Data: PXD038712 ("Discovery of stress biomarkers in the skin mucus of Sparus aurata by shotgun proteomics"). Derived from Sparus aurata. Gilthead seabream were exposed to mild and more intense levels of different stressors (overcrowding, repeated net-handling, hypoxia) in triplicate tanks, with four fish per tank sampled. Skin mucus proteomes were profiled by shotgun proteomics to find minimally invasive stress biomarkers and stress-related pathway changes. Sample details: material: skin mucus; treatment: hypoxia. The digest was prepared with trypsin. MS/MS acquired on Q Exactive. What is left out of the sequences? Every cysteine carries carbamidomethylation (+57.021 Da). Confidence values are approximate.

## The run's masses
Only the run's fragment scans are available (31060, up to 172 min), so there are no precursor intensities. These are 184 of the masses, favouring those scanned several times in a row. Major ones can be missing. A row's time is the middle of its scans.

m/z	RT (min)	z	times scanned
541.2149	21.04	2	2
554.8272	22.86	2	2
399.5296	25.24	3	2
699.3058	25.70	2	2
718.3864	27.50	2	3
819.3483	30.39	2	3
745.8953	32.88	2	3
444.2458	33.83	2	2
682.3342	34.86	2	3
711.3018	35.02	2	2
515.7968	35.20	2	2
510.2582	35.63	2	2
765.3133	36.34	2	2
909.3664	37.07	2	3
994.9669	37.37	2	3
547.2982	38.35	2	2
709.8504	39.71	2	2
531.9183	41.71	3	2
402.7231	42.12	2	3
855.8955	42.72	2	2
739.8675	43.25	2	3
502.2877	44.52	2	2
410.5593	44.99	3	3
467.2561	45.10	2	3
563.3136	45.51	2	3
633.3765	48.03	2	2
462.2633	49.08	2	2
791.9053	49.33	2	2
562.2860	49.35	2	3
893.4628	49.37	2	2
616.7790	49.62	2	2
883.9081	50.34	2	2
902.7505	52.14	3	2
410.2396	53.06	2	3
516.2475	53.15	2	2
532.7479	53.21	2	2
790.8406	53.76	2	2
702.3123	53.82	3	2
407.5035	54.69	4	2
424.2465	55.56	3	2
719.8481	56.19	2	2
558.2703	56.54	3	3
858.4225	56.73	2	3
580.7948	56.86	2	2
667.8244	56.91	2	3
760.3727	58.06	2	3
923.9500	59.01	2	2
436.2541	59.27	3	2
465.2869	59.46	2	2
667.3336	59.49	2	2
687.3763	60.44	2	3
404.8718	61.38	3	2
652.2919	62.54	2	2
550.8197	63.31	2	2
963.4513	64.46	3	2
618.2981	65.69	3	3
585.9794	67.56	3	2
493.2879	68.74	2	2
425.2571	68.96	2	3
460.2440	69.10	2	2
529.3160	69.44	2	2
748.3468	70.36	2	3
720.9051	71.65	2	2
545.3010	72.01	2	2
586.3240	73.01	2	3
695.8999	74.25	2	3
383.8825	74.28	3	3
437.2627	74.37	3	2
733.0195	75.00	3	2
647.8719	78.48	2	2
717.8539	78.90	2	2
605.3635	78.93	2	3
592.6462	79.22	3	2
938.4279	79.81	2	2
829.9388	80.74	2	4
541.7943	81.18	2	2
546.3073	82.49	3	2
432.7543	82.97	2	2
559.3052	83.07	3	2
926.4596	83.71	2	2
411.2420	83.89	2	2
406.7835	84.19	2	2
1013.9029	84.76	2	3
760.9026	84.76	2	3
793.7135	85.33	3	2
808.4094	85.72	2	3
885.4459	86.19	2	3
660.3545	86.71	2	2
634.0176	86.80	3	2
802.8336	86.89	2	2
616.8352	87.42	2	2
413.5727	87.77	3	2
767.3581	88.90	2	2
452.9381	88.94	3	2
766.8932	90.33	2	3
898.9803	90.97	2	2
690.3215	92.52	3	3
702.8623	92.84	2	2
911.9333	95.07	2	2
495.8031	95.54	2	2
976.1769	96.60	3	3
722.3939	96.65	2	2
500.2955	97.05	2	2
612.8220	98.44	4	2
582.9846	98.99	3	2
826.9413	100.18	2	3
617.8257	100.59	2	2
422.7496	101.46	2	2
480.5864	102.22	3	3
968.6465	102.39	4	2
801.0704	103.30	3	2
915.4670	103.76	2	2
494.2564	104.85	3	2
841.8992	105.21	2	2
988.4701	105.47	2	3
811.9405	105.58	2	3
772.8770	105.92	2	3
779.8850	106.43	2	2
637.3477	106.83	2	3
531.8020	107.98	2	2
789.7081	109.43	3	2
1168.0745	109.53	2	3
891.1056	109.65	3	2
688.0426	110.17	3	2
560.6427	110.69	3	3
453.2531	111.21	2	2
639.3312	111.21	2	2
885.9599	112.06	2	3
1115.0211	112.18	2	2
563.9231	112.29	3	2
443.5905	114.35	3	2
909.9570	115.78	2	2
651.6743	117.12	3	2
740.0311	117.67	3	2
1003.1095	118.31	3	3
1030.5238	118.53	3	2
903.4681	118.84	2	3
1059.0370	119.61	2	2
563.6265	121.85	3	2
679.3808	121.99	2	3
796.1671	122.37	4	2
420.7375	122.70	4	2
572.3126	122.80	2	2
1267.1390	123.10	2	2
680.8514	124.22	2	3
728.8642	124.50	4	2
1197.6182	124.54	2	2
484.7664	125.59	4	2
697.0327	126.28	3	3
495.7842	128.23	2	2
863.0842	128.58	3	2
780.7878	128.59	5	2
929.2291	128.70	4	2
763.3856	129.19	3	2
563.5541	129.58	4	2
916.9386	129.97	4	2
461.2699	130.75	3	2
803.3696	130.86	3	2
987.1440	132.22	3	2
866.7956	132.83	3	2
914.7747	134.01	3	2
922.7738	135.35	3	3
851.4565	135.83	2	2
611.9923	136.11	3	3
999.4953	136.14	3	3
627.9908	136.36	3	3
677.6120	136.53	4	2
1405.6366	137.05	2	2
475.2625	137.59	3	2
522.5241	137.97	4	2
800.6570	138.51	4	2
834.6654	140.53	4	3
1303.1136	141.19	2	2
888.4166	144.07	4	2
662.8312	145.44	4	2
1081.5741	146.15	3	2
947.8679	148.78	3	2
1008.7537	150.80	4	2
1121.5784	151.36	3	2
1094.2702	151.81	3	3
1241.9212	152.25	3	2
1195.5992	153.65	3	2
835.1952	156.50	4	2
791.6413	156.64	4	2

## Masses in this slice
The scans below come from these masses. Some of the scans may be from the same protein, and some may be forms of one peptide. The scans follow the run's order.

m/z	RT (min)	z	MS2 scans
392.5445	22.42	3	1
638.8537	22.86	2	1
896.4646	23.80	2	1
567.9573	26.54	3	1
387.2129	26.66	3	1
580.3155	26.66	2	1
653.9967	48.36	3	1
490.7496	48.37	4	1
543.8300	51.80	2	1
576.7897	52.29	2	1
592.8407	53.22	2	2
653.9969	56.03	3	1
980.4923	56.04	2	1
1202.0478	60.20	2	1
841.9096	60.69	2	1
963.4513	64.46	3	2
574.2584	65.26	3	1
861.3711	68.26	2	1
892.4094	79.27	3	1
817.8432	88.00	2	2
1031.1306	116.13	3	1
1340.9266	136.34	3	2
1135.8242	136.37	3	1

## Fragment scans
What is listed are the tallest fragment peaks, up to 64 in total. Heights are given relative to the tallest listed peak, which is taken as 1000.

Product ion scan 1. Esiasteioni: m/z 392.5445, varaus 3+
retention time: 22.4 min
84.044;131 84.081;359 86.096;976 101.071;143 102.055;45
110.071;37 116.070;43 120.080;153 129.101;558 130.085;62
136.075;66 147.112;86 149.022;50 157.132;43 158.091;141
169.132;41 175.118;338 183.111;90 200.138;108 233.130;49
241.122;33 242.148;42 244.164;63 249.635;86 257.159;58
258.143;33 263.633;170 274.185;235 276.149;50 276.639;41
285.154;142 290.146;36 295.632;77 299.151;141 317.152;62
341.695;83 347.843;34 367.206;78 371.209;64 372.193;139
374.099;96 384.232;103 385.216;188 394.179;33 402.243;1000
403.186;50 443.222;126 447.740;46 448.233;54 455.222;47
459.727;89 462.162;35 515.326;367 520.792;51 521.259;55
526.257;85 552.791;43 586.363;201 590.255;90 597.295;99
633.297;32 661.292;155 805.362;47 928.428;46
Peptide call: AKQDM(ox)ALQVR [99%]
Peak labels: 84.04 imm. Q-NH3; 84.08 imm. K-NH3; 86.10 imm. L/I; 101.07 imm. Q; 158.09 y1-NH3; 175.12 y1; 183.11 b2-NH3; 200.14 b2; 242.15 internal-LQ; 257.16 y2-NH3; 274.19 y2; 295.63 b5++; 367.21 y6++; 371.21 precursor-CH4SO+++; 384.23 y3-H2O; 385.22 y3-NH3; 402.24 y3; 443.22 b4; 462.16 internal-QDM(ox)A; 515.33 y4; 520.79 y9-CH4SO++; 526.26 b5-CH4SO; 552.79 y9++; 586.36 y5; 590.26 b5; 597.30 b6-CH4SO; 633.30 a6; 661.29 b6

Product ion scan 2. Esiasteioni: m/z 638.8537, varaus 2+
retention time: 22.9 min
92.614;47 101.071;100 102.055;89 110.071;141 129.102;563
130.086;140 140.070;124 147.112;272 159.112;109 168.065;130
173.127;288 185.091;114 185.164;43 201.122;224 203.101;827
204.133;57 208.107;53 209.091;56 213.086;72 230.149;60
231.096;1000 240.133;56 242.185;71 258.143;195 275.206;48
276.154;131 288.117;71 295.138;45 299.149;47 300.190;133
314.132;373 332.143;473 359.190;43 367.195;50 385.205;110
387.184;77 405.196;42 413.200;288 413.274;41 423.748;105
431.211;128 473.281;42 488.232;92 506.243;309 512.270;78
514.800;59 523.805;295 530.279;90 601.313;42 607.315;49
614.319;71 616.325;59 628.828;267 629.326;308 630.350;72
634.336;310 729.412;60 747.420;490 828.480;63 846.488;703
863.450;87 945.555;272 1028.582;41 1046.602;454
Peptide call: TETVVIKTEEK [99%]
Peak labels: 102.06 imm. E; 129.10 y1-H2O; 130.09 y1-NH3; 147.11 y1; 173.13 internal-TV-CO; 201.12 internal-TV; 203.10 a2; 213.09 b2-H2O; 230.15 internal-KT; 231.10 b2; 242.19 internal-IK; 258.14 y2-H2O; 276.15 y2; 300.19 internal-TVV; 314.13 b3-H2O; 332.14 b3; 359.19 internal-KTE; 387.18 y3-H2O; 405.20 y3; 413.20 b4-H2O; 413.27 internal-TVVI; 423.75 y7++; 431.21 b4; 473.28 y8++; 488.23 y4-H2O; 506.24 y4; 512.27 b5-H2O; 514.80 y9-H2O++; 523.81 y9++; 530.28 b5; 616.33 y5-H2O; 634.34 y5; 729.41 y6-H2O; 747.42 y6; 828.48 y7-H2O; 846.49 y7; 945.56 y8; 1046.60 y9

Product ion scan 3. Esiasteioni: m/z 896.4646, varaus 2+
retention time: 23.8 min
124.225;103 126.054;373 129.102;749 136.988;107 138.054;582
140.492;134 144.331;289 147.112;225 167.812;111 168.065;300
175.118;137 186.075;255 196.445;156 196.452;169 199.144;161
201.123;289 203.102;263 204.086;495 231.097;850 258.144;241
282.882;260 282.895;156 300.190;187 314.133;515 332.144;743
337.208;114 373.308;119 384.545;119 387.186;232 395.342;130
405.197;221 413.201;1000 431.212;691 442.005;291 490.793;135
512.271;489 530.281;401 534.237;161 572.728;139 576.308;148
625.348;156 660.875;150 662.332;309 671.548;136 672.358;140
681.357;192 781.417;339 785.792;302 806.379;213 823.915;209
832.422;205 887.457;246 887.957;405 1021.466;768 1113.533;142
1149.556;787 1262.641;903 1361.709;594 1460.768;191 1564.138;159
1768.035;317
Relative to scan 2, this peptide measures about 515.22 Da heavier. Shared peaks include that scan's b2, b3, b4, b5, y1 and y3. Moved by the same mass, divided by the ion's charge: scan 2's y4 to 1021.47 (y8 here), y5 to 1149.56 (y9 here), y6 to 1262.64 (y10 here), y7 to 1361.71 (y11 here), y7++ to 681.36 (y11++ here).
Peptide call: TETVVIKTEEKEEEK [99%]
Peak labels: 129.10 y1-H2O; 147.11 y1; 199.14 internal-VV; 201.12 internal-TV; 203.10 a2; 231.10 b2; 258.14 y2-H2O; 300.19 internal-TVV; 314.13 b3-H2O; 332.14 b3; 387.19 y3-H2O; 405.20 y3; 413.20 b4-H2O; 431.21 b4; 512.27 b5-H2O; 530.28 b5; 534.24 y4; 625.35 b6-H2O; 662.33 y5; 672.36 y11-H2O++; 681.36 y11++; 781.42 y13++; 887.46 precursor-H2O++; 887.96 precursor-H2O++ 13C; 1021.47 y8; 1149.56 y9; 1262.64 y10; 1361.71 y11; 1460.77 y12

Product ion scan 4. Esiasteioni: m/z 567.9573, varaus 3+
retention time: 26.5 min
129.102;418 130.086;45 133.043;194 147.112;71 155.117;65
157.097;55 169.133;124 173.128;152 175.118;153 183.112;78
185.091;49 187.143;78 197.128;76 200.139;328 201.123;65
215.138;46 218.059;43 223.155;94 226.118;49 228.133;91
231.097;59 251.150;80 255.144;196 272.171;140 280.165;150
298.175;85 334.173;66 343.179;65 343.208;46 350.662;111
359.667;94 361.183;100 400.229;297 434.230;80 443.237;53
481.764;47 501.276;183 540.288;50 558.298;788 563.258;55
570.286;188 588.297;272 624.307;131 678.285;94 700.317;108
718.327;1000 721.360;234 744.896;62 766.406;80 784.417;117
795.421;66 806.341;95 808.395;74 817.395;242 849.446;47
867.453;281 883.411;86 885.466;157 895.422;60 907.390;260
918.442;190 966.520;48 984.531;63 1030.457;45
Peptide call: AKTEGTPVTVCGTGAPR [99%]
Peak labels: 133.04 imm. C(cam); 169.13 internal-PV-CO; 173.13 internal-VT-CO; 175.12 y1; 183.11 b2-NH3; 197.13 internal-PV; 200.14 b2; 201.12 internal-VT; 218.06 internal-CG; 226.12 internal-GAP; 231.10 internal-TE; 255.14 y2-NH3; 272.17 y2; 280.17 internal-TPV-H2O; 298.18 internal-TPV; 334.17 b7-H2O++; 343.18 b7++; 343.21 y3; 350.66 y7-H2O++; 359.67 y7++; 400.23 y4; 434.23 b9-H2O++; 443.24 b9++; 501.28 y5; 540.29 y6-H2O; 558.30 y6; 570.29 b6-H2O; 588.30 b6; 700.32 y7-H2O; 718.33 y7; 766.41 b8-H2O; 784.42 b8; 817.40 y8; 867.45 b9-H2O; 885.47 b9; 918.44 y9; 966.52 b10-H2O; 984.53 b10

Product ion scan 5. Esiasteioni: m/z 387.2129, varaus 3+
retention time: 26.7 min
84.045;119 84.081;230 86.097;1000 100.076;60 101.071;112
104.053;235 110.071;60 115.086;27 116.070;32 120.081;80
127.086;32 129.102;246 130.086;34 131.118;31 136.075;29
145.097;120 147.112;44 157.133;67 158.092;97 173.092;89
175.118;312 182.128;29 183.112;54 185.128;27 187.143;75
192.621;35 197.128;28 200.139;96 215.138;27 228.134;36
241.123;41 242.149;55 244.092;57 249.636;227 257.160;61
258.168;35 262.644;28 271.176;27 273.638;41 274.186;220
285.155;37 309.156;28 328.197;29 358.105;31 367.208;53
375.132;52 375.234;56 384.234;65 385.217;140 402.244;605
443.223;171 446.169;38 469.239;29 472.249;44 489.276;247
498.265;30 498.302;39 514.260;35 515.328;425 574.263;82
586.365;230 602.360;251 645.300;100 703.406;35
Compared with scan 1, the neutral mass is about 15.99 Da lighter. Shared peaks include that scan's b2, b4, y1, y2, y3, y4 and y5. Moved by the same mass: that scan's b5 to 574.26, b6 to 645.30.
Peptide call: AKQDMALQVR [98%]
Peak labels: 84.05 imm. Q-NH3; 84.08 imm. K-NH3; 86.10 imm. L/I; 101.07 imm. Q; 104.05 imm. M; 157.13 internal-AL-CO; 158.09 y1-NH3; 175.12 y1; 182.13 b2-H2O; 183.11 b2-NH3; 185.13 internal-AL; 200.14 b2; 228.13 internal-QV; 242.15 internal-LQ; 244.09 internal-QD; 257.16 y2-NH3; 258.17 y4++; 274.19 y2; 328.20 b3; 375.13 internal-QDM; 384.23 y3-H2O; 385.22 y3-NH3; 402.24 y3; 443.22 b4; 446.17 internal-QDMA; 498.30 y4-NH3; 515.33 y4; 574.26 b5; 586.37 y5; 645.30 b6

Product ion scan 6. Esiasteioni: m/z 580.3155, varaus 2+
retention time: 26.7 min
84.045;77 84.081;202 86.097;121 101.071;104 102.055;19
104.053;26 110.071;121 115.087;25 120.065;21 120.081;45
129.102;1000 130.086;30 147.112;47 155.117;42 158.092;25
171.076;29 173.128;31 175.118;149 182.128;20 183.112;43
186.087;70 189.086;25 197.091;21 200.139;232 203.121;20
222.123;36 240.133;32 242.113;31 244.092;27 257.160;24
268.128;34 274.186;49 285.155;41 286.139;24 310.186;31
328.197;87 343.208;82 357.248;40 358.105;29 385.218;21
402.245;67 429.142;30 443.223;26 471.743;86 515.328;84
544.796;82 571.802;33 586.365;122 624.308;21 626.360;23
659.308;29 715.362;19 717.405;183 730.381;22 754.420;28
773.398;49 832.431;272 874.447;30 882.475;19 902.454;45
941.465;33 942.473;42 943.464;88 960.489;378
The same neutral mass as scan 5, in a different charge state and at about the same time. The peaks in common include scan 5's b2, b3, b4, y1, y2, y3, y4 and y5.
Peptide call: AKQDMALQVR [99%]
Peak labels: 84.05 imm. Q-NH3; 84.08 imm. K-NH3; 86.10 imm. L/I; 101.07 imm. Q; 104.05 imm. M; 158.09 y1-NH3; 175.12 y1; 182.13 b2-H2O; 183.11 b2-NH3; 200.14 b2; 244.09 internal-QD; 257.16 y2-NH3; 274.19 y2; 310.19 b3-H2O; 328.20 b3; 385.22 y3-NH3; 402.25 y3; 443.22 b4; 471.74 y8-H2O++; 515.33 y4; 544.80 y9++; 571.80 precursor-NH3++; 586.37 y5; 717.41 y6; 832.43 y7; 942.47 y8-H2O; 943.46 y8-NH3; 960.49 y8

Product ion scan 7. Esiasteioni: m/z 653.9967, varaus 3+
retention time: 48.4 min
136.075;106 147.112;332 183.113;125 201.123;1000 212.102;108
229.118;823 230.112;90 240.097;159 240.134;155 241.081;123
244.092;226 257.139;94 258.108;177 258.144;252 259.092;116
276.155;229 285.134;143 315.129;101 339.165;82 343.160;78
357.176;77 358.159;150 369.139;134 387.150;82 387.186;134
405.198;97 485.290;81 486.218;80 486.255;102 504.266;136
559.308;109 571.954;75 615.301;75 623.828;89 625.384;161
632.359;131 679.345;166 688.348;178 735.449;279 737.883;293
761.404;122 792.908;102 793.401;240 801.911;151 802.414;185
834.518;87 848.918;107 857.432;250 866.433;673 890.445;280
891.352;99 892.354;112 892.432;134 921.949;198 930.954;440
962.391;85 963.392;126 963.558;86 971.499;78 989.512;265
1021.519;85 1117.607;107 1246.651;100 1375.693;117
Peptide call: VEEQVEEKVEEKVEEK [99%]
Peak labels: 147.11 y1; 201.12 a2; 229.12 b2; 230.11 internal-EQ-CO; 240.10 internal-EQ-H2O; 241.08 internal-EE-H2O; 258.11 internal-EQ; 258.14 y2-H2O; 259.09 internal-EE; 276.16 y2; 339.17 internal-EQV-H2O; 357.18 internal-EQV; 358.16 b3; 369.14 internal-EEQ-H2O; 387.15 internal-EEQ; 387.19 y3-H2O; 405.20 y3; 486.22 b4; 486.26 y4-H2O; 504.27 y4; 559.31 y9++; 623.83 y10++; 632.36 y5; 679.35 y11-H2O++; 688.35 y11++; 737.88 y12++; 761.40 y6; 792.91 y13-H2O++; 793.40 y13-NH3++; 801.91 y13++; 802.41 y13++ 13C; 857.43 y14-H2O++; 866.43 y14++; 890.45 y7; 921.95 y15-H2O++; 930.95 y15++; 971.50 y8-H2O; 989.51 y8; 1117.61 y9; 1246.65 y10; 1375.69 y11

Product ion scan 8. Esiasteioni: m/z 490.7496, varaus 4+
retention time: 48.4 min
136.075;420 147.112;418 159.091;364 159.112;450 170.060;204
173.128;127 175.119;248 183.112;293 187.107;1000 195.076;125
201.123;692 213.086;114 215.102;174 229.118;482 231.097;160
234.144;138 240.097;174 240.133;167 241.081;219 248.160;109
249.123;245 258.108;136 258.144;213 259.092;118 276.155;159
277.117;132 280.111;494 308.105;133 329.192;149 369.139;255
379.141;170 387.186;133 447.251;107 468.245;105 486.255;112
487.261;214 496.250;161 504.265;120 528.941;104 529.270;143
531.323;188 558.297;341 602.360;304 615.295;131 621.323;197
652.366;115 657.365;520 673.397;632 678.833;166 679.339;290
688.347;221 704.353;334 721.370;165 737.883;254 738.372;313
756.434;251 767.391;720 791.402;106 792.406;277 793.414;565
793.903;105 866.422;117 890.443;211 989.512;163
Same neutral mass as scan 7, in a different charge state and at about the same time. The peaks in common include scan 7's b2, y1, y2, y4, y7, y8, y11++ and y12++.
Peptide call: VEEQVEEKVEEKVEEK [99%]
Peak labels: 147.11 y1; 201.12 a2; 229.12 b2; 258.14 y2-H2O; 276.16 y2; 387.19 y3-H2O; 486.26 y4-H2O; 504.27 y4; 679.34 y11-H2O++; 688.35 y11++; 737.88 y12++; 890.44 y7; 989.51 y8

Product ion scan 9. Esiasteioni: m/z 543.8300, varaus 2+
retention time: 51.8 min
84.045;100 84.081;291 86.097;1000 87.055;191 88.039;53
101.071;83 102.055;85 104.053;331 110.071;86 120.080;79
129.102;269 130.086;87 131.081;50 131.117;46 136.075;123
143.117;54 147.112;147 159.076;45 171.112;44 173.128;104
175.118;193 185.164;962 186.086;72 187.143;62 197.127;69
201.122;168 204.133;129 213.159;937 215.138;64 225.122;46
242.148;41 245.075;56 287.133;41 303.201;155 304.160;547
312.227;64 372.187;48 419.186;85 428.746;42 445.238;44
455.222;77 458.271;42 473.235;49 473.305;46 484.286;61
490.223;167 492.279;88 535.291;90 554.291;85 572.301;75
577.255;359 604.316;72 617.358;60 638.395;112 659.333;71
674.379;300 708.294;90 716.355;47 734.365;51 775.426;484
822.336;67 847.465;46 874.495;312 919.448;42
Peptide call: VLVTGGSGLVGK [99%]
Peak labels: 84.08 imm. K-NH3; 86.10 imm. L/I; 129.10 y1-H2O; 130.09 y1-NH3; 131.08 internal-TG-CO; 143.12 internal-GL-CO; 147.11 y1; 159.08 internal-TG; 171.11 internal-GL; 173.13 internal-VT-CO; 185.16 a2; 201.12 internal-VT; 204.13 y2; 213.16 b2; 303.20 y3; 312.23 b3; 428.75 y10-H2O++; 473.31 y5; 617.36 y7; 674.38 y8; 775.43 y9; 874.50 y10

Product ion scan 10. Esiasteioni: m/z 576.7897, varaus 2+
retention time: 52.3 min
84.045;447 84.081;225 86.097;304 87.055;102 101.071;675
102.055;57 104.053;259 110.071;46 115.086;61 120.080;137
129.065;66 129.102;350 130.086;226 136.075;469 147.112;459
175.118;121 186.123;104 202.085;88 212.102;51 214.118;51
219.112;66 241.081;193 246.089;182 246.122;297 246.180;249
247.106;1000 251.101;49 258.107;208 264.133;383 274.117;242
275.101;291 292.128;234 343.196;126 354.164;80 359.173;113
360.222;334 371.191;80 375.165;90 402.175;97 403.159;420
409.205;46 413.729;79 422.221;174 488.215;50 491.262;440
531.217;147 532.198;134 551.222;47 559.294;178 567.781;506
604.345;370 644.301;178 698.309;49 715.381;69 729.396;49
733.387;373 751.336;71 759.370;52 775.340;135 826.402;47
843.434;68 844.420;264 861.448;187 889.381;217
Peptide call: QYQELMNVK [99%]
Peak labels: 84.05 imm. E-H2O; 84.08 imm. K-NH3; 86.10 imm. L/I; 87.06 imm. N; 101.07 a1; 102.06 imm. E; 104.05 imm. M; 129.10 y1-H2O; 130.09 y1-NH3; 136.08 imm. Y; 147.11 y1; 186.12 internal-NV-CO; 214.12 internal-NV; 246.09 internal-MN; 246.18 y2; 258.11 internal-QE; 264.13 a2; 274.12 b2-H2O; 275.10 b2-NH3; 292.13 b2; 343.20 y3-NH3; 359.17 internal-LMN; 360.22 y3; 371.19 internal-QEL; 402.18 b3-H2O; 403.16 b3-NH3; 422.22 y7-H2O++; 488.22 internal-ELMN; 491.26 y4; 531.22 b4-H2O; 532.20 b4-NH3; 567.78 precursor-H2O++; 604.35 y5; 644.30 b5-H2O; 715.38 y6-H2O; 733.39 y6; 775.34 b6-H2O; 843.43 y7-H2O; 844.42 y7-NH3; 861.45 y7; 889.38 b7-H2O

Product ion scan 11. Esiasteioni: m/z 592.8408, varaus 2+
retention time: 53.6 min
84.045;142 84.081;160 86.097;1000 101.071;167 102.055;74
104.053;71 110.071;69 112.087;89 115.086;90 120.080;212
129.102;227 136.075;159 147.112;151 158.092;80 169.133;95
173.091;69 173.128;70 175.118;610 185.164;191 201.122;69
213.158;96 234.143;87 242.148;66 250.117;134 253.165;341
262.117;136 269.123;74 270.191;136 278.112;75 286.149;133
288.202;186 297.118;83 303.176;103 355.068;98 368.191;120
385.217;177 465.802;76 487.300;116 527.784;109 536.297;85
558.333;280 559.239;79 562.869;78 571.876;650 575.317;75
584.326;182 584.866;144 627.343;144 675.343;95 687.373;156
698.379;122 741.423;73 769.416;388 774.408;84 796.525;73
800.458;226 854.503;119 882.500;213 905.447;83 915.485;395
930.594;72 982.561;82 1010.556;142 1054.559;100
Peptide call: IRDLEAALQR [99%]
Peak labels: 84.05 imm. E-H2O; 86.10 imm. L/I; 101.07 imm. Q; 102.06 imm. E; 112.09 imm. R-NH3; 158.09 y1-NH3; 175.12 y1; 242.15 internal-LQ; 253.17 b2-NH3; 270.19 b2; 286.15 y2-NH3; 303.18 y2; 368.19 b3-NH3; 385.22 b3; 487.30 y4; 527.78 y9-NH3++; 536.30 y9++; 558.33 y5; 584.33 precursor-NH3++; 627.34 b5; 687.37 y6; 698.38 b6; 741.42 a7; 769.42 b7; 800.46 y7; 854.50 a8; 882.50 b8; 915.49 y8; 982.56 a9; 1010.56 b9; 1054.56 y9-NH3

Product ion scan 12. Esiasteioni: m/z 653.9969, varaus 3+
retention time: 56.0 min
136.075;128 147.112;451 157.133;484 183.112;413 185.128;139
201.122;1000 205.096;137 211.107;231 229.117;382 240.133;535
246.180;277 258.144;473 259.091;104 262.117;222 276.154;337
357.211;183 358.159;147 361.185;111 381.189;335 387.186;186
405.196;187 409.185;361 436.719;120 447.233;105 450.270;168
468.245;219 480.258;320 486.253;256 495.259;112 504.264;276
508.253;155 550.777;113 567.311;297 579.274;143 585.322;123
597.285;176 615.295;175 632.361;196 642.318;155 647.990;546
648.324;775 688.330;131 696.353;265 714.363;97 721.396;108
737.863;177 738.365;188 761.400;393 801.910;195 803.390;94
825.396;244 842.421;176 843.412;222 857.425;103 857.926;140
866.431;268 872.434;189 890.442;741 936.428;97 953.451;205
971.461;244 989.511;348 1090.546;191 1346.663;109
Peptide call: EVEKVEEQVEEKVEEK [99%]
Peak labels: 147.11 y1; 201.12 a2; 211.11 b2-H2O; 229.12 b2; 258.14 y2-H2O; 259.09 internal-EE; 276.15 y2; 357.21 internal-VEK; 358.16 b3; 387.19 y3-H2O; 405.20 y3; 436.72 y7-H2O++; 468.25 b4-H2O; 486.25 b4; 495.26 y8++; 504.26 y4; 550.78 y9-NH3++; 567.31 b5-H2O; 585.32 b5; 615.30 y10-NH3++; 632.36 y5; 647.99 precursor-H2O+++; 648.32 precursor-NH3+++; 688.33 y11++; 696.35 b6-H2O; 714.36 b6; 737.86 y12++; 738.37 y12++ 13C; 761.40 y6; 801.91 y13++; 825.40 b7-H2O; 843.41 b7; 857.43 y14-H2O++; 857.93 y14-NH3++; 866.43 y14++; 872.43 y7-H2O; 890.44 y7; 953.45 b8-H2O; 971.46 b8; 989.51 y8

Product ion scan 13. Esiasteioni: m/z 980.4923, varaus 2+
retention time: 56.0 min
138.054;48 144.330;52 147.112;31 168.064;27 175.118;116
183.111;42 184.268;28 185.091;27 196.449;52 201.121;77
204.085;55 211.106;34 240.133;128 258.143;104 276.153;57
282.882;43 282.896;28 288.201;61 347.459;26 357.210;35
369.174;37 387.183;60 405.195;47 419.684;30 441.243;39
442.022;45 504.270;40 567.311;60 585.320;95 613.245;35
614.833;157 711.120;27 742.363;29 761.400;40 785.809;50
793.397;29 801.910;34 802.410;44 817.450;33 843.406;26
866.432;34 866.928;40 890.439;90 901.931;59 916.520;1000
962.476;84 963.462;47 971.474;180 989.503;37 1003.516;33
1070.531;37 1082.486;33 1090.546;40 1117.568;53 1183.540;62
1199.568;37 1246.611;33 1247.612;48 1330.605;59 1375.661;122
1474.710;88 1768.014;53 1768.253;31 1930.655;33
Same neutral mass as scan 12, in a different charge state and at about the same time. The peaks in common include that scan's y2, y3, y4, y6, y7, y8, y13++ and y14++.
Peptide call: EVEKVEEQVEEKVEEK [99%]
Peak labels: 147.11 y1; 201.12 a2; 211.11 b2-H2O; 258.14 y2-H2O; 276.15 y2; 357.21 internal-VEK; 387.18 y3-H2O; 405.20 y3; 504.27 y4; 567.31 b5-H2O; 585.32 b5; 761.40 y6; 793.40 y13-NH3++; 801.91 y13++; 802.41 y13++ 13C; 843.41 b7; 866.43 y14++; 866.93 y14++ 13C; 890.44 y7; 971.47 b8; 989.50 y8; 1070.53 b9; 1117.57 y9; 1199.57 b10; 1246.61 y10; 1247.61 y10 13C; 1375.66 y11; 1474.71 y12

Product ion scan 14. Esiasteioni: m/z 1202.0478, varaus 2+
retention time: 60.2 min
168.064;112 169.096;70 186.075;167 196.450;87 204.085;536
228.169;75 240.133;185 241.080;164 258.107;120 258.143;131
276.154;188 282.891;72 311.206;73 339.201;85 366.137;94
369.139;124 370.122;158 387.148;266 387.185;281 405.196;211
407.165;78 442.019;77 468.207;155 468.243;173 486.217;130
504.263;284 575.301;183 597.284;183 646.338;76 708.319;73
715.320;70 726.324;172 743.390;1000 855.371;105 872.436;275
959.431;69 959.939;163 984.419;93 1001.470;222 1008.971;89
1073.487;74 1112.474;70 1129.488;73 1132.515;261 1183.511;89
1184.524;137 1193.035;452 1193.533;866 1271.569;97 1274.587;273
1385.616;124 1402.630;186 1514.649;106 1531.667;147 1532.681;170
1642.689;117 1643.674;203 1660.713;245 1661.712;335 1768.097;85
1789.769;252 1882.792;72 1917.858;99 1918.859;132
Peptide call: QEEVKEEEQAAMEEPAAVEEK [99%]
Peak labels: 169.10 internal-PA; 228.17 internal-VK; 240.13 internal-PAA; 241.08 b2-NH3; 258.11 b2; 258.14 y2-H2O; 276.15 y2; 339.20 internal-PAAV; 369.14 b3-H2O; 370.12 b3-NH3; 387.15 b3; 387.19 y3-H2O; 405.20 y3; 468.21 b4-H2O; 468.24 internal-PAAVE; 486.22 b4; 504.26 y4; 575.30 y5; 597.28 b5-NH3; 646.34 y6; 726.32 b6-NH3; 743.39 y7; 855.37 b7-NH3; 872.44 y8; 959.43 y17++; 984.42 b8-NH3; 1001.47 y9; 1008.97 y18++; 1073.49 y19++; 1112.47 b9-NH3; 1129.49 b9; 1132.52 y10; 1183.51 b10-NH3; 1193.04 precursor-H2O++; 1193.53 precursor-NH3++; 1271.57 b11; 1274.59 y12; 1385.62 y13-NH3; 1642.69 b14-H2O; 1643.67 b14-NH3; 1789.77 y16; 1882.79 b17-NH3; 1917.86 y17; 1918.86 y17 13C

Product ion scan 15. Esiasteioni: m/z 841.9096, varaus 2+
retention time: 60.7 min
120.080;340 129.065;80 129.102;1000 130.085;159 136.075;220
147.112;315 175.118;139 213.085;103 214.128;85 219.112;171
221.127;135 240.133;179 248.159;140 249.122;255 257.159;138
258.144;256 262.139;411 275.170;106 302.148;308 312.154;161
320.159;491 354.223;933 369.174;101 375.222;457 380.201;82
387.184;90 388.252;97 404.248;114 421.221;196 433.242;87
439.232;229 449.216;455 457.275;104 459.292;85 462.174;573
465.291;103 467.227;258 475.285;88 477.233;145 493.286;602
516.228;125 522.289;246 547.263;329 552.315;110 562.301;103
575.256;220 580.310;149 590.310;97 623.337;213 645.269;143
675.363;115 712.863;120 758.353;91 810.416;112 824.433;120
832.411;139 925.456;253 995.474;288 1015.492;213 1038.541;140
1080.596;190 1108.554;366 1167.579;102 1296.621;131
Peptide call: (ac)-SEKEEISYSEAIQK [99%]
Peak labels: 129.10 y1-H2O; 130.09 y1-NH3; 136.08 imm. Y; 147.11 y1; 257.16 y2-H2O; 258.14 y2-NH3; 275.17 y2; 369.17 b3-H2O; 387.18 b3; 388.25 y3; 459.29 y4; 516.23 b4; 645.27 b5; 675.36 y6; 712.86 y12++; 758.35 b6; 925.46 y8; 1038.54 y9; 1167.58 y10; 1296.62 y11

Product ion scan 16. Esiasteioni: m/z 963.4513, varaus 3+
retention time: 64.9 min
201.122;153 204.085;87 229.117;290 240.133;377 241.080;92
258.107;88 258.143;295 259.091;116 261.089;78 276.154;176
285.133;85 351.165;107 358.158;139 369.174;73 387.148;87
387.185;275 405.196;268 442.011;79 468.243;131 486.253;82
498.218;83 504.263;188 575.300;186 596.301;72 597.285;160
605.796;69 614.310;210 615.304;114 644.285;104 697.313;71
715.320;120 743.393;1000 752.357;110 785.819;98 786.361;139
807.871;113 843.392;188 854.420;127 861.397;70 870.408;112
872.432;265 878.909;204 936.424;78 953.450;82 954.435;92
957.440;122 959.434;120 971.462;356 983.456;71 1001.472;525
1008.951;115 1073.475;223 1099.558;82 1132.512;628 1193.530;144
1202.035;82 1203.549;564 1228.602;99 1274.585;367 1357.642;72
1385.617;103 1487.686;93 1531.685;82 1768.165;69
Against scan 14, the neutral mass is about 485.25 Da heavier. Recurring here: scan 14's y4, y5, y7, y8, y9, y10, y12 and y17++. Shifted by that mass: scan 14's b4 to 971.46 (b8 here).
Peptide call: VEEKQEEVKEEEQAAMEEPAAVEEK [99%]
Peak labels: 201.12 a2; 229.12 b2; 240.13 internal-PAA; 241.08 internal-EE-H2O; 258.11 internal-QE; 258.14 y2-H2O; 259.09 internal-EE; 261.09 internal-ME; 276.15 y2; 358.16 b3; 369.17 internal-EPAA; 387.15 internal-QEE; 387.19 y3-H2O; 405.20 y3; 468.24 b4-H2O; 486.25 b4; 504.26 y4; 575.30 y5; 596.30 b5-H2O; 597.29 b5-NH3; 605.80 b10-H2O++; 614.31 b5; 743.39 y7; 807.87 b13++; 843.39 b14++; 854.42 y8-H2O; 872.43 y8; 878.91 b15++; 953.45 b8-H2O; 954.44 b8-NH3; 957.44 precursor-H2O+++; 959.43 y17++; 971.46 b8; 983.46 y9-H2O; 1001.47 y9; 1008.95 b17++; 1073.48 b18++; 1099.56 b9; 1132.51 y10; 1193.53 y21-NH3++; 1202.04 y21++; 1203.55 y11; 1228.60 b10; 1274.59 y12; 1357.64 b11; 1385.62 y13-NH3; 1531.69 y14

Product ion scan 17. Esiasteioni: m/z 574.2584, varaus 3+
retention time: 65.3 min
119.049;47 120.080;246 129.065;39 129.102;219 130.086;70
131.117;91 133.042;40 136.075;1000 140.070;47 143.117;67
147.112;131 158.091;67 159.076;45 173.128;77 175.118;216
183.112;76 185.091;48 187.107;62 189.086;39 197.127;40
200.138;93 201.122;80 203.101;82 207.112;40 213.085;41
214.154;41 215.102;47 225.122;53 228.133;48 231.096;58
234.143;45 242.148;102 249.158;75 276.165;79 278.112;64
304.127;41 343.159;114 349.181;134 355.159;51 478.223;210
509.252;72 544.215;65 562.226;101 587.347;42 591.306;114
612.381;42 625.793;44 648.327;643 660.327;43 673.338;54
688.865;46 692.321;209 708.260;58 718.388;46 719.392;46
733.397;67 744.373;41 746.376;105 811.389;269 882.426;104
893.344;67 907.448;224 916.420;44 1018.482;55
Peptide call: QTSMNYNAYGLESSR [99%]
Peak labels: 136.08 imm. Y; 158.09 y1-NH3; 175.12 y1; 189.09 internal-TS; 213.09 b2-NH3; 278.11 internal-NY; 349.18 y3; 478.22 y4; 544.22 b5-H2O; 562.23 b5; 591.31 y5; 648.33 y6; 708.26 b6-NH3; 811.39 y7; 882.43 y8; 893.34 b8-NH3

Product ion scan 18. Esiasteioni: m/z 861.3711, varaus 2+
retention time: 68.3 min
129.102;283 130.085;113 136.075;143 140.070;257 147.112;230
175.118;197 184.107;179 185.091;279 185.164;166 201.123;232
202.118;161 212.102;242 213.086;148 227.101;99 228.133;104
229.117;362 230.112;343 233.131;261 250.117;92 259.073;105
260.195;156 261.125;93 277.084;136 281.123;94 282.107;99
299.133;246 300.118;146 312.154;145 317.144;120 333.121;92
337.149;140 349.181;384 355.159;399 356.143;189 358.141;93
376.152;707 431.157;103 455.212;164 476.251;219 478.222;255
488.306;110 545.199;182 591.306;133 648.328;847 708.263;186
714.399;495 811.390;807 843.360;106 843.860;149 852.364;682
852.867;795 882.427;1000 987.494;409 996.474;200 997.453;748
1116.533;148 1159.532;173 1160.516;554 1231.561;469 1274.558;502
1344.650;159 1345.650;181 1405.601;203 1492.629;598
Relative to scan 17, the neutral mass is about 0.97 Da heavier. The peaks in common include that scan's y1, y3, y4, y5, y6, y7 and y8.
Peptide call: QTSMNYN(deam)AYGLESSR [95%]
Peak labels: 136.08 imm. Y; 175.12 y1; 202.12 a2; 212.10 b2-H2O; 213.09 b2-NH3; 230.11 b2; 299.13 b3-H2O; 300.12 b3-NH3; 317.14 b3; 333.12 internal-SMN; 349.18 y3; 431.16 b4-NH3; 478.22 y4; 545.20 b5-NH3; 591.31 y5; 648.33 y6; 708.26 b6-NH3; 811.39 y7; 852.36 precursor-H2O++; 852.87 precursor-H2O++ 13C; 882.43 y8; 997.45 y9; 1160.52 y10; 1274.56 y11; 1405.60 y12; 1492.63 y13

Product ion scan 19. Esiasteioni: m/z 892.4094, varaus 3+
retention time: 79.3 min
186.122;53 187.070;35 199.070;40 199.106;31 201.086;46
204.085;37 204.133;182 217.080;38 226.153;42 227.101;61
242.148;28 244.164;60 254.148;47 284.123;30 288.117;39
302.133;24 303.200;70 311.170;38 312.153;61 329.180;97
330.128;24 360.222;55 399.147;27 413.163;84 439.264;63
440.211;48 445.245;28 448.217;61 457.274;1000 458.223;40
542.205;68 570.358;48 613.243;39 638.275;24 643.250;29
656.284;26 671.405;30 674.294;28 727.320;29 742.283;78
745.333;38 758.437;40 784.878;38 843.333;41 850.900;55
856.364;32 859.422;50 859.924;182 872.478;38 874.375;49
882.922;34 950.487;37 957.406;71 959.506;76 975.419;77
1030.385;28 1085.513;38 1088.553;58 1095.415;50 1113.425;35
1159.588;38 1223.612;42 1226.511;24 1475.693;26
Peptide call: ESLQSEAETPEGEEAESNSTIPGVGK [99%]
Peak labels: 186.12 y2-H2O; 187.07 internal-EG; 199.07 b2-H2O; 199.11 internal-TP; 201.09 internal-EA; 204.13 y2; 217.08 b2; 227.10 internal-PE; 242.15 internal-LQ; 254.15 internal-PGV; 284.12 internal-PEG; 288.12 internal-SEA; 302.13 internal-AET; 303.20 y3; 311.17 internal-PGVG; 312.15 b3-H2O; 329.18 internal-SLQ; 330.13 internal-EAE; 360.22 y4; 413.16 internal-PEGE; 440.21 b4-H2O; 457.27 y5; 458.22 b4; 542.21 internal-PEGEE; 570.36 y6; 613.24 internal-PEGEEA; 656.28 b6-H2O; 671.41 y7; 674.29 b6; 727.32 b7-H2O; 745.33 b7; 758.44 y8; 850.90 y17++; 856.36 b8-H2O; 872.48 y9; 874.38 b8; 957.41 b9-H2O; 959.51 y10; 975.42 b9; 1088.55 y11; 1159.59 y12

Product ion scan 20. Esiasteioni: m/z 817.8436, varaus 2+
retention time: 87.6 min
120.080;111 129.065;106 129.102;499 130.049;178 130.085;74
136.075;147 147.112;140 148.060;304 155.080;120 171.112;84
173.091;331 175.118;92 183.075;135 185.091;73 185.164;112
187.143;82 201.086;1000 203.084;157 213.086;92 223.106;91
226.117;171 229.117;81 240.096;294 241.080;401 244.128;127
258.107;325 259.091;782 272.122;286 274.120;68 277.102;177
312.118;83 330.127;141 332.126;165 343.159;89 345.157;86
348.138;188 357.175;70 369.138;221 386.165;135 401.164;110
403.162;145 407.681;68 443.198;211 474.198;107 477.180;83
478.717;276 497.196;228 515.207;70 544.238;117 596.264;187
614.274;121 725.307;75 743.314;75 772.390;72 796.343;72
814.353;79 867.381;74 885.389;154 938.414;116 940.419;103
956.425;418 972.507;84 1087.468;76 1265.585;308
Peptide call: EQEQVEAAAMAEAEE [99%]
Peak labels: 130.05 y1-H2O; 148.06 y1; 173.09 internal-EA-CO; 183.08 internal-EA-H2O; 201.09 internal-EA; 203.08 internal-AM; 229.12 internal-VE; 240.10 b2-H2O; 241.08 b2-NH3; 258.11 b2; 259.09 y2-H2O; 272.12 internal-EAA; 274.12 internal-AAM; 277.10 y2; 330.13 y3-H2O; 332.13 internal-MAE; 343.16 internal-EAAA; 345.16 internal-AAAM; 348.14 y3; 357.18 internal-EQV; 369.14 b3-H2O; 386.17 internal-QEQ; 401.16 internal-AEAE; 403.16 internal-AMAE; 477.18 y4; 497.20 b4-H2O; 515.21 b4; 596.26 b5-H2O; 614.27 b5; 725.31 b6-H2O; 743.31 b6; 796.34 b7-H2O; 814.35 b7; 867.38 b8-H2O; 885.39 b8; 938.41 b9-H2O; 956.43 b9; 1087.47 b10

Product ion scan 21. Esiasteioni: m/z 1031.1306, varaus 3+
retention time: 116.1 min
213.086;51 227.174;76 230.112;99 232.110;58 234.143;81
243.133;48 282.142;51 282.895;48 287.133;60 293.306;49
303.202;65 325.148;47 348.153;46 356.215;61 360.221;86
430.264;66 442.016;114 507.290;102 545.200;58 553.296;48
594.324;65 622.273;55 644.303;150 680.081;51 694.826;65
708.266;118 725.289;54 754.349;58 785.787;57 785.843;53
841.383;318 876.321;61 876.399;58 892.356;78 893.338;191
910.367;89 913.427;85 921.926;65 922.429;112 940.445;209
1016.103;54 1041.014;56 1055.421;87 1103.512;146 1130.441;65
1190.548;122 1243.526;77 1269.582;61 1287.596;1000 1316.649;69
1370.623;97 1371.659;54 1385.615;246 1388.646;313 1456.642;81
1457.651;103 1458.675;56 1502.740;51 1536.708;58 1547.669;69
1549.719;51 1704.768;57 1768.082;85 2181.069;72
Peptide call: QTSMNYNAYGLESSRTPSYVSCSFGGVK via the M+1 peak [98%]
Peak labels: 213.09 b2-NH3; 230.11 b2; 243.13 internal-LE; 303.20 y3; 348.15 internal-PSY; 360.22 y4; 507.29 y5; 545.20 b5-NH3; 594.32 y6; 644.30 y12++; 694.83 y13++; 708.27 b6-NH3; 725.29 b6; 754.35 y7; 841.38 y8; 892.36 b8-H2O; 893.34 b8-NH3; 910.37 b8; 922.43 y9-H2O; 940.45 y9; 1055.42 b9-H2O; 1103.51 y10; 1130.44 b10; 1190.55 y11; 1243.53 b11; 1269.58 y12-H2O; 1287.60 y12; 1370.62 y13-H2O; 1388.65 y13

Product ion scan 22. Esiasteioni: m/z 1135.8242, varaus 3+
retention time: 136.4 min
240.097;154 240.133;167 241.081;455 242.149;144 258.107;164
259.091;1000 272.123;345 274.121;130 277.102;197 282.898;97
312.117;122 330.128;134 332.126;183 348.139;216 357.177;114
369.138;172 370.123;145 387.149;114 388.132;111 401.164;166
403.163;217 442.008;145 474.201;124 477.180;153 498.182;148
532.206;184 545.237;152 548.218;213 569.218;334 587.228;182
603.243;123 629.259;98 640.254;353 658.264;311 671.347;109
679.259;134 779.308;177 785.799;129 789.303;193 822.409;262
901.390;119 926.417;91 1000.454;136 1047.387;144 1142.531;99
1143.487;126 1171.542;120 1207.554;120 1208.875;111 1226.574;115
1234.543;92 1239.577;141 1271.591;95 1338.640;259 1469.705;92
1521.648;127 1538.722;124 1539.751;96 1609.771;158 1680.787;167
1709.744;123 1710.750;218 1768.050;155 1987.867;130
Relative to scan 20, this peptide measures about 1770.78 Da heavier. Recurring here: that scan's y2, y3 and y4.
Peptide call: EEEQAAMEEPAAVEEKEQEQVEAAAMAEAEE [90%]
Peak labels: 240.10 internal-EQ-H2O; 240.13 internal-PAA; 241.08 b2-H2O; 242.15 internal-AAV; 258.11 internal-EQ; 259.09 b2; 272.12 internal-EAA; 274.12 internal-AAM; 277.10 y2; 330.13 y3-H2O; 332.13 internal-AME; 348.14 y3; 357.18 internal-EQV; 369.14 internal-EEQ-H2O; 370.12 b3-H2O; 387.15 internal-EEQ; 388.13 b3; 401.16 internal-AEAE; 403.16 internal-AAME; 477.18 y4; 498.18 b4-H2O; 548.22 y5; 569.22 b5-H2O; 587.23 b5; 640.25 b6-H2O; 658.26 b6; 679.26 y6; 789.30 b7; 1047.39 b9; 1143.49 b20++

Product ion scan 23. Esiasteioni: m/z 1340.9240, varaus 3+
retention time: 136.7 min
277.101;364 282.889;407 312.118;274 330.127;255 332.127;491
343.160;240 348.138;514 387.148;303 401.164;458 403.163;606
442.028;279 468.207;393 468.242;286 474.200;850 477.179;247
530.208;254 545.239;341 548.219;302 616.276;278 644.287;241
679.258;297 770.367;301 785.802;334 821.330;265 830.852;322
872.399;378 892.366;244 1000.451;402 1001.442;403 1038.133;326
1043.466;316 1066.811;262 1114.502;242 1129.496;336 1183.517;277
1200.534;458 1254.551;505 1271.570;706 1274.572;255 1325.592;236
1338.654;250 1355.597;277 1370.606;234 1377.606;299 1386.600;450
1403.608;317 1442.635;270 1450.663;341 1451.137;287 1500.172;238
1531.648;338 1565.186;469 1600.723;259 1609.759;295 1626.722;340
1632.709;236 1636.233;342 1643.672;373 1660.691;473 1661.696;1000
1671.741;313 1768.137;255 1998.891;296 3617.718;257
Peptide call: QEEVKEEEQAAMEEPAAVEEKEQ(deam)EQVEAAAMAEAEE via the M+1 peak [50%]; QEEVKEEEQAAMEEPAAVEEKEQEQVEAAAMAEAEE via the M+2 peak [35%]
The 1 Da shift has two readings: isotope or deamidation.
Peak labels (best match): 277.10 y2; 330.13 y3-H2O; 332.13 internal-AME; 343.16 internal-EAAA; 348.14 y3; 387.15 b3; 401.16 internal-AEAE; 403.16 internal-AAME; 468.21 b4-H2O; 468.24 internal-PAAVE; 477.18 y4; 530.21 y5-H2O; 548.22 y5; 679.26 y6; 821.33 y8; 830.85 b14++; 872.40 b7; 892.37 y9; 1001.44 b8; 1129.50 b9; 1183.52 b10-NH3; 1200.53 b10; 1254.55 b11-NH3; 1271.57 b11; 1386.60 b24++; 1500.17 b26++; 1531.65 b13; 1626.72 b29-H2O++; 1632.71 a14; 1643.67 b14-NH3; 1660.69 b14; 1661.70 b14 13C; 1998.89 b18

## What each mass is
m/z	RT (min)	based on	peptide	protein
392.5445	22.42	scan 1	AKQDM(ox)ALQVR	Keratin, type II cytoskeletal 8-like (A0A671XHD7) (or a close relative)
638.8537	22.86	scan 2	TETVVIKTEEK	Keratin, type II cytoskeletal 8-like (A0A671XHD7) (or a close relative)
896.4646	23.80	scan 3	TETVVIKTEEKEEEK	Keratin, type II cytoskeletal 8-like (A0A671XHD7) (or a close relative)
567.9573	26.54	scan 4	AKTEGTPVTVCGTGAPR	GFUS
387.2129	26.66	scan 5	AKQDMALQVR	Keratin, type II cytoskeletal 8-like (A0A671XHD7) (or a close relative)
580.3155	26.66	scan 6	AKQDMALQVR	Keratin, type II cytoskeletal 8-like (A0A671XHD7) (or a close relative)
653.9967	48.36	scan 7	VEEQVEEKVEEKVEEK	Keratin, type II cytoskeletal 8-like (A0A671XHD7) (or a close relative)
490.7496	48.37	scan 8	VEEQVEEKVEEKVEEK	Keratin, type II cytoskeletal 8-like (A0A671XHD7) (or a close relative)
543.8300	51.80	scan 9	VLVTGGSGLVGK	GFUS
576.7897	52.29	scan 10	QYQELMNVK	Keratin, type II cytoskeletal 8-like (A0A671XHD7) (or a close relative)
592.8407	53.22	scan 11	IRDLEAALQR	Keratin, type II cytoskeletal 8-like (A0A671XHD7) (or a close relative)
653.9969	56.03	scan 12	EVEKVEEQVEEKVEEK	Keratin, type II cytoskeletal 8-like (A0A671XHD7) (or a close relative)
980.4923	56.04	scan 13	EVEKVEEQVEEKVEEK	Keratin, type II cytoskeletal 8-like (A0A671XHD7) (or a close relative)
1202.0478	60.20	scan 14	QEEVKEEEQAAMEEPAAVEEK	Keratin, type II cytoskeletal 8-like (A0A671XHD7) (or a close relative)
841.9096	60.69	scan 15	(ac)-SEKEEISYSEAIQK	SULT1C4
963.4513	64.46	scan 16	VEEKQEEVKEEEQAAMEEPAAVEEK	Keratin, type II cytoskeletal 8-like (A0A671XHD7) (or a close relative)
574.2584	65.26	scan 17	QTSMNYNAYGLESSR	Keratin, type II cytoskeletal 8-like (A0A671XHD7) (or a close relative)
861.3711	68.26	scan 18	QTSMNYN(deam)AYGLESSR	Keratin, type II cytoskeletal 8-like (A0A671XHD7) (or a close relative)
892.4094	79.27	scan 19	ESLQSEAETPEGEEAESNSTIPGVGK	ARHGAP45
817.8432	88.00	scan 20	EQEQVEAAAMAEAEE	Keratin, type II cytoskeletal 8-like (A0A671XHD7) (or a close relative)
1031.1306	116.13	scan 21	QTSMNYNAYGLESSRTPSYVSCSFGGVK via the M+1 peak	Keratin, type II cytoskeletal 8-like (A0A671XHD7) (or a close relative)
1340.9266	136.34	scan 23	QEEVKEEEQAAMEEPAAVEEKEQ(deam)EQVEAAAMAEAEE via the M+1 peak (uncertain)	Keratin, type II cytoskeletal 8-like (A0A671XHD7) (or a close relative)
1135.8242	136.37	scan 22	EEEQAAMEEPAAVEEKEQEQVEAAAMAEAEE	Keratin, type II cytoskeletal 8-like (A0A671XHD7) (or a close relative)

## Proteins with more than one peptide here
- Scans 1, 2, 3, 5, 6, 7, 8, 10, 11, 12, 13, 14, 16, 17, 18, 20, 21, 22 and 23: 14 peptides of Keratin, type II cytoskeletal 8-like (LOC115583920, A0A671XHD7). These scans cover residues 422-450, 482-509, 539-553 and 558-613 of its 613 residues.
- Scans 4 and 9: 2 peptides of GDP-L-fucose synthase (GFUS, A0A671VRG1). These scans cover residues 62-73 and 251-267 of its 374 residues.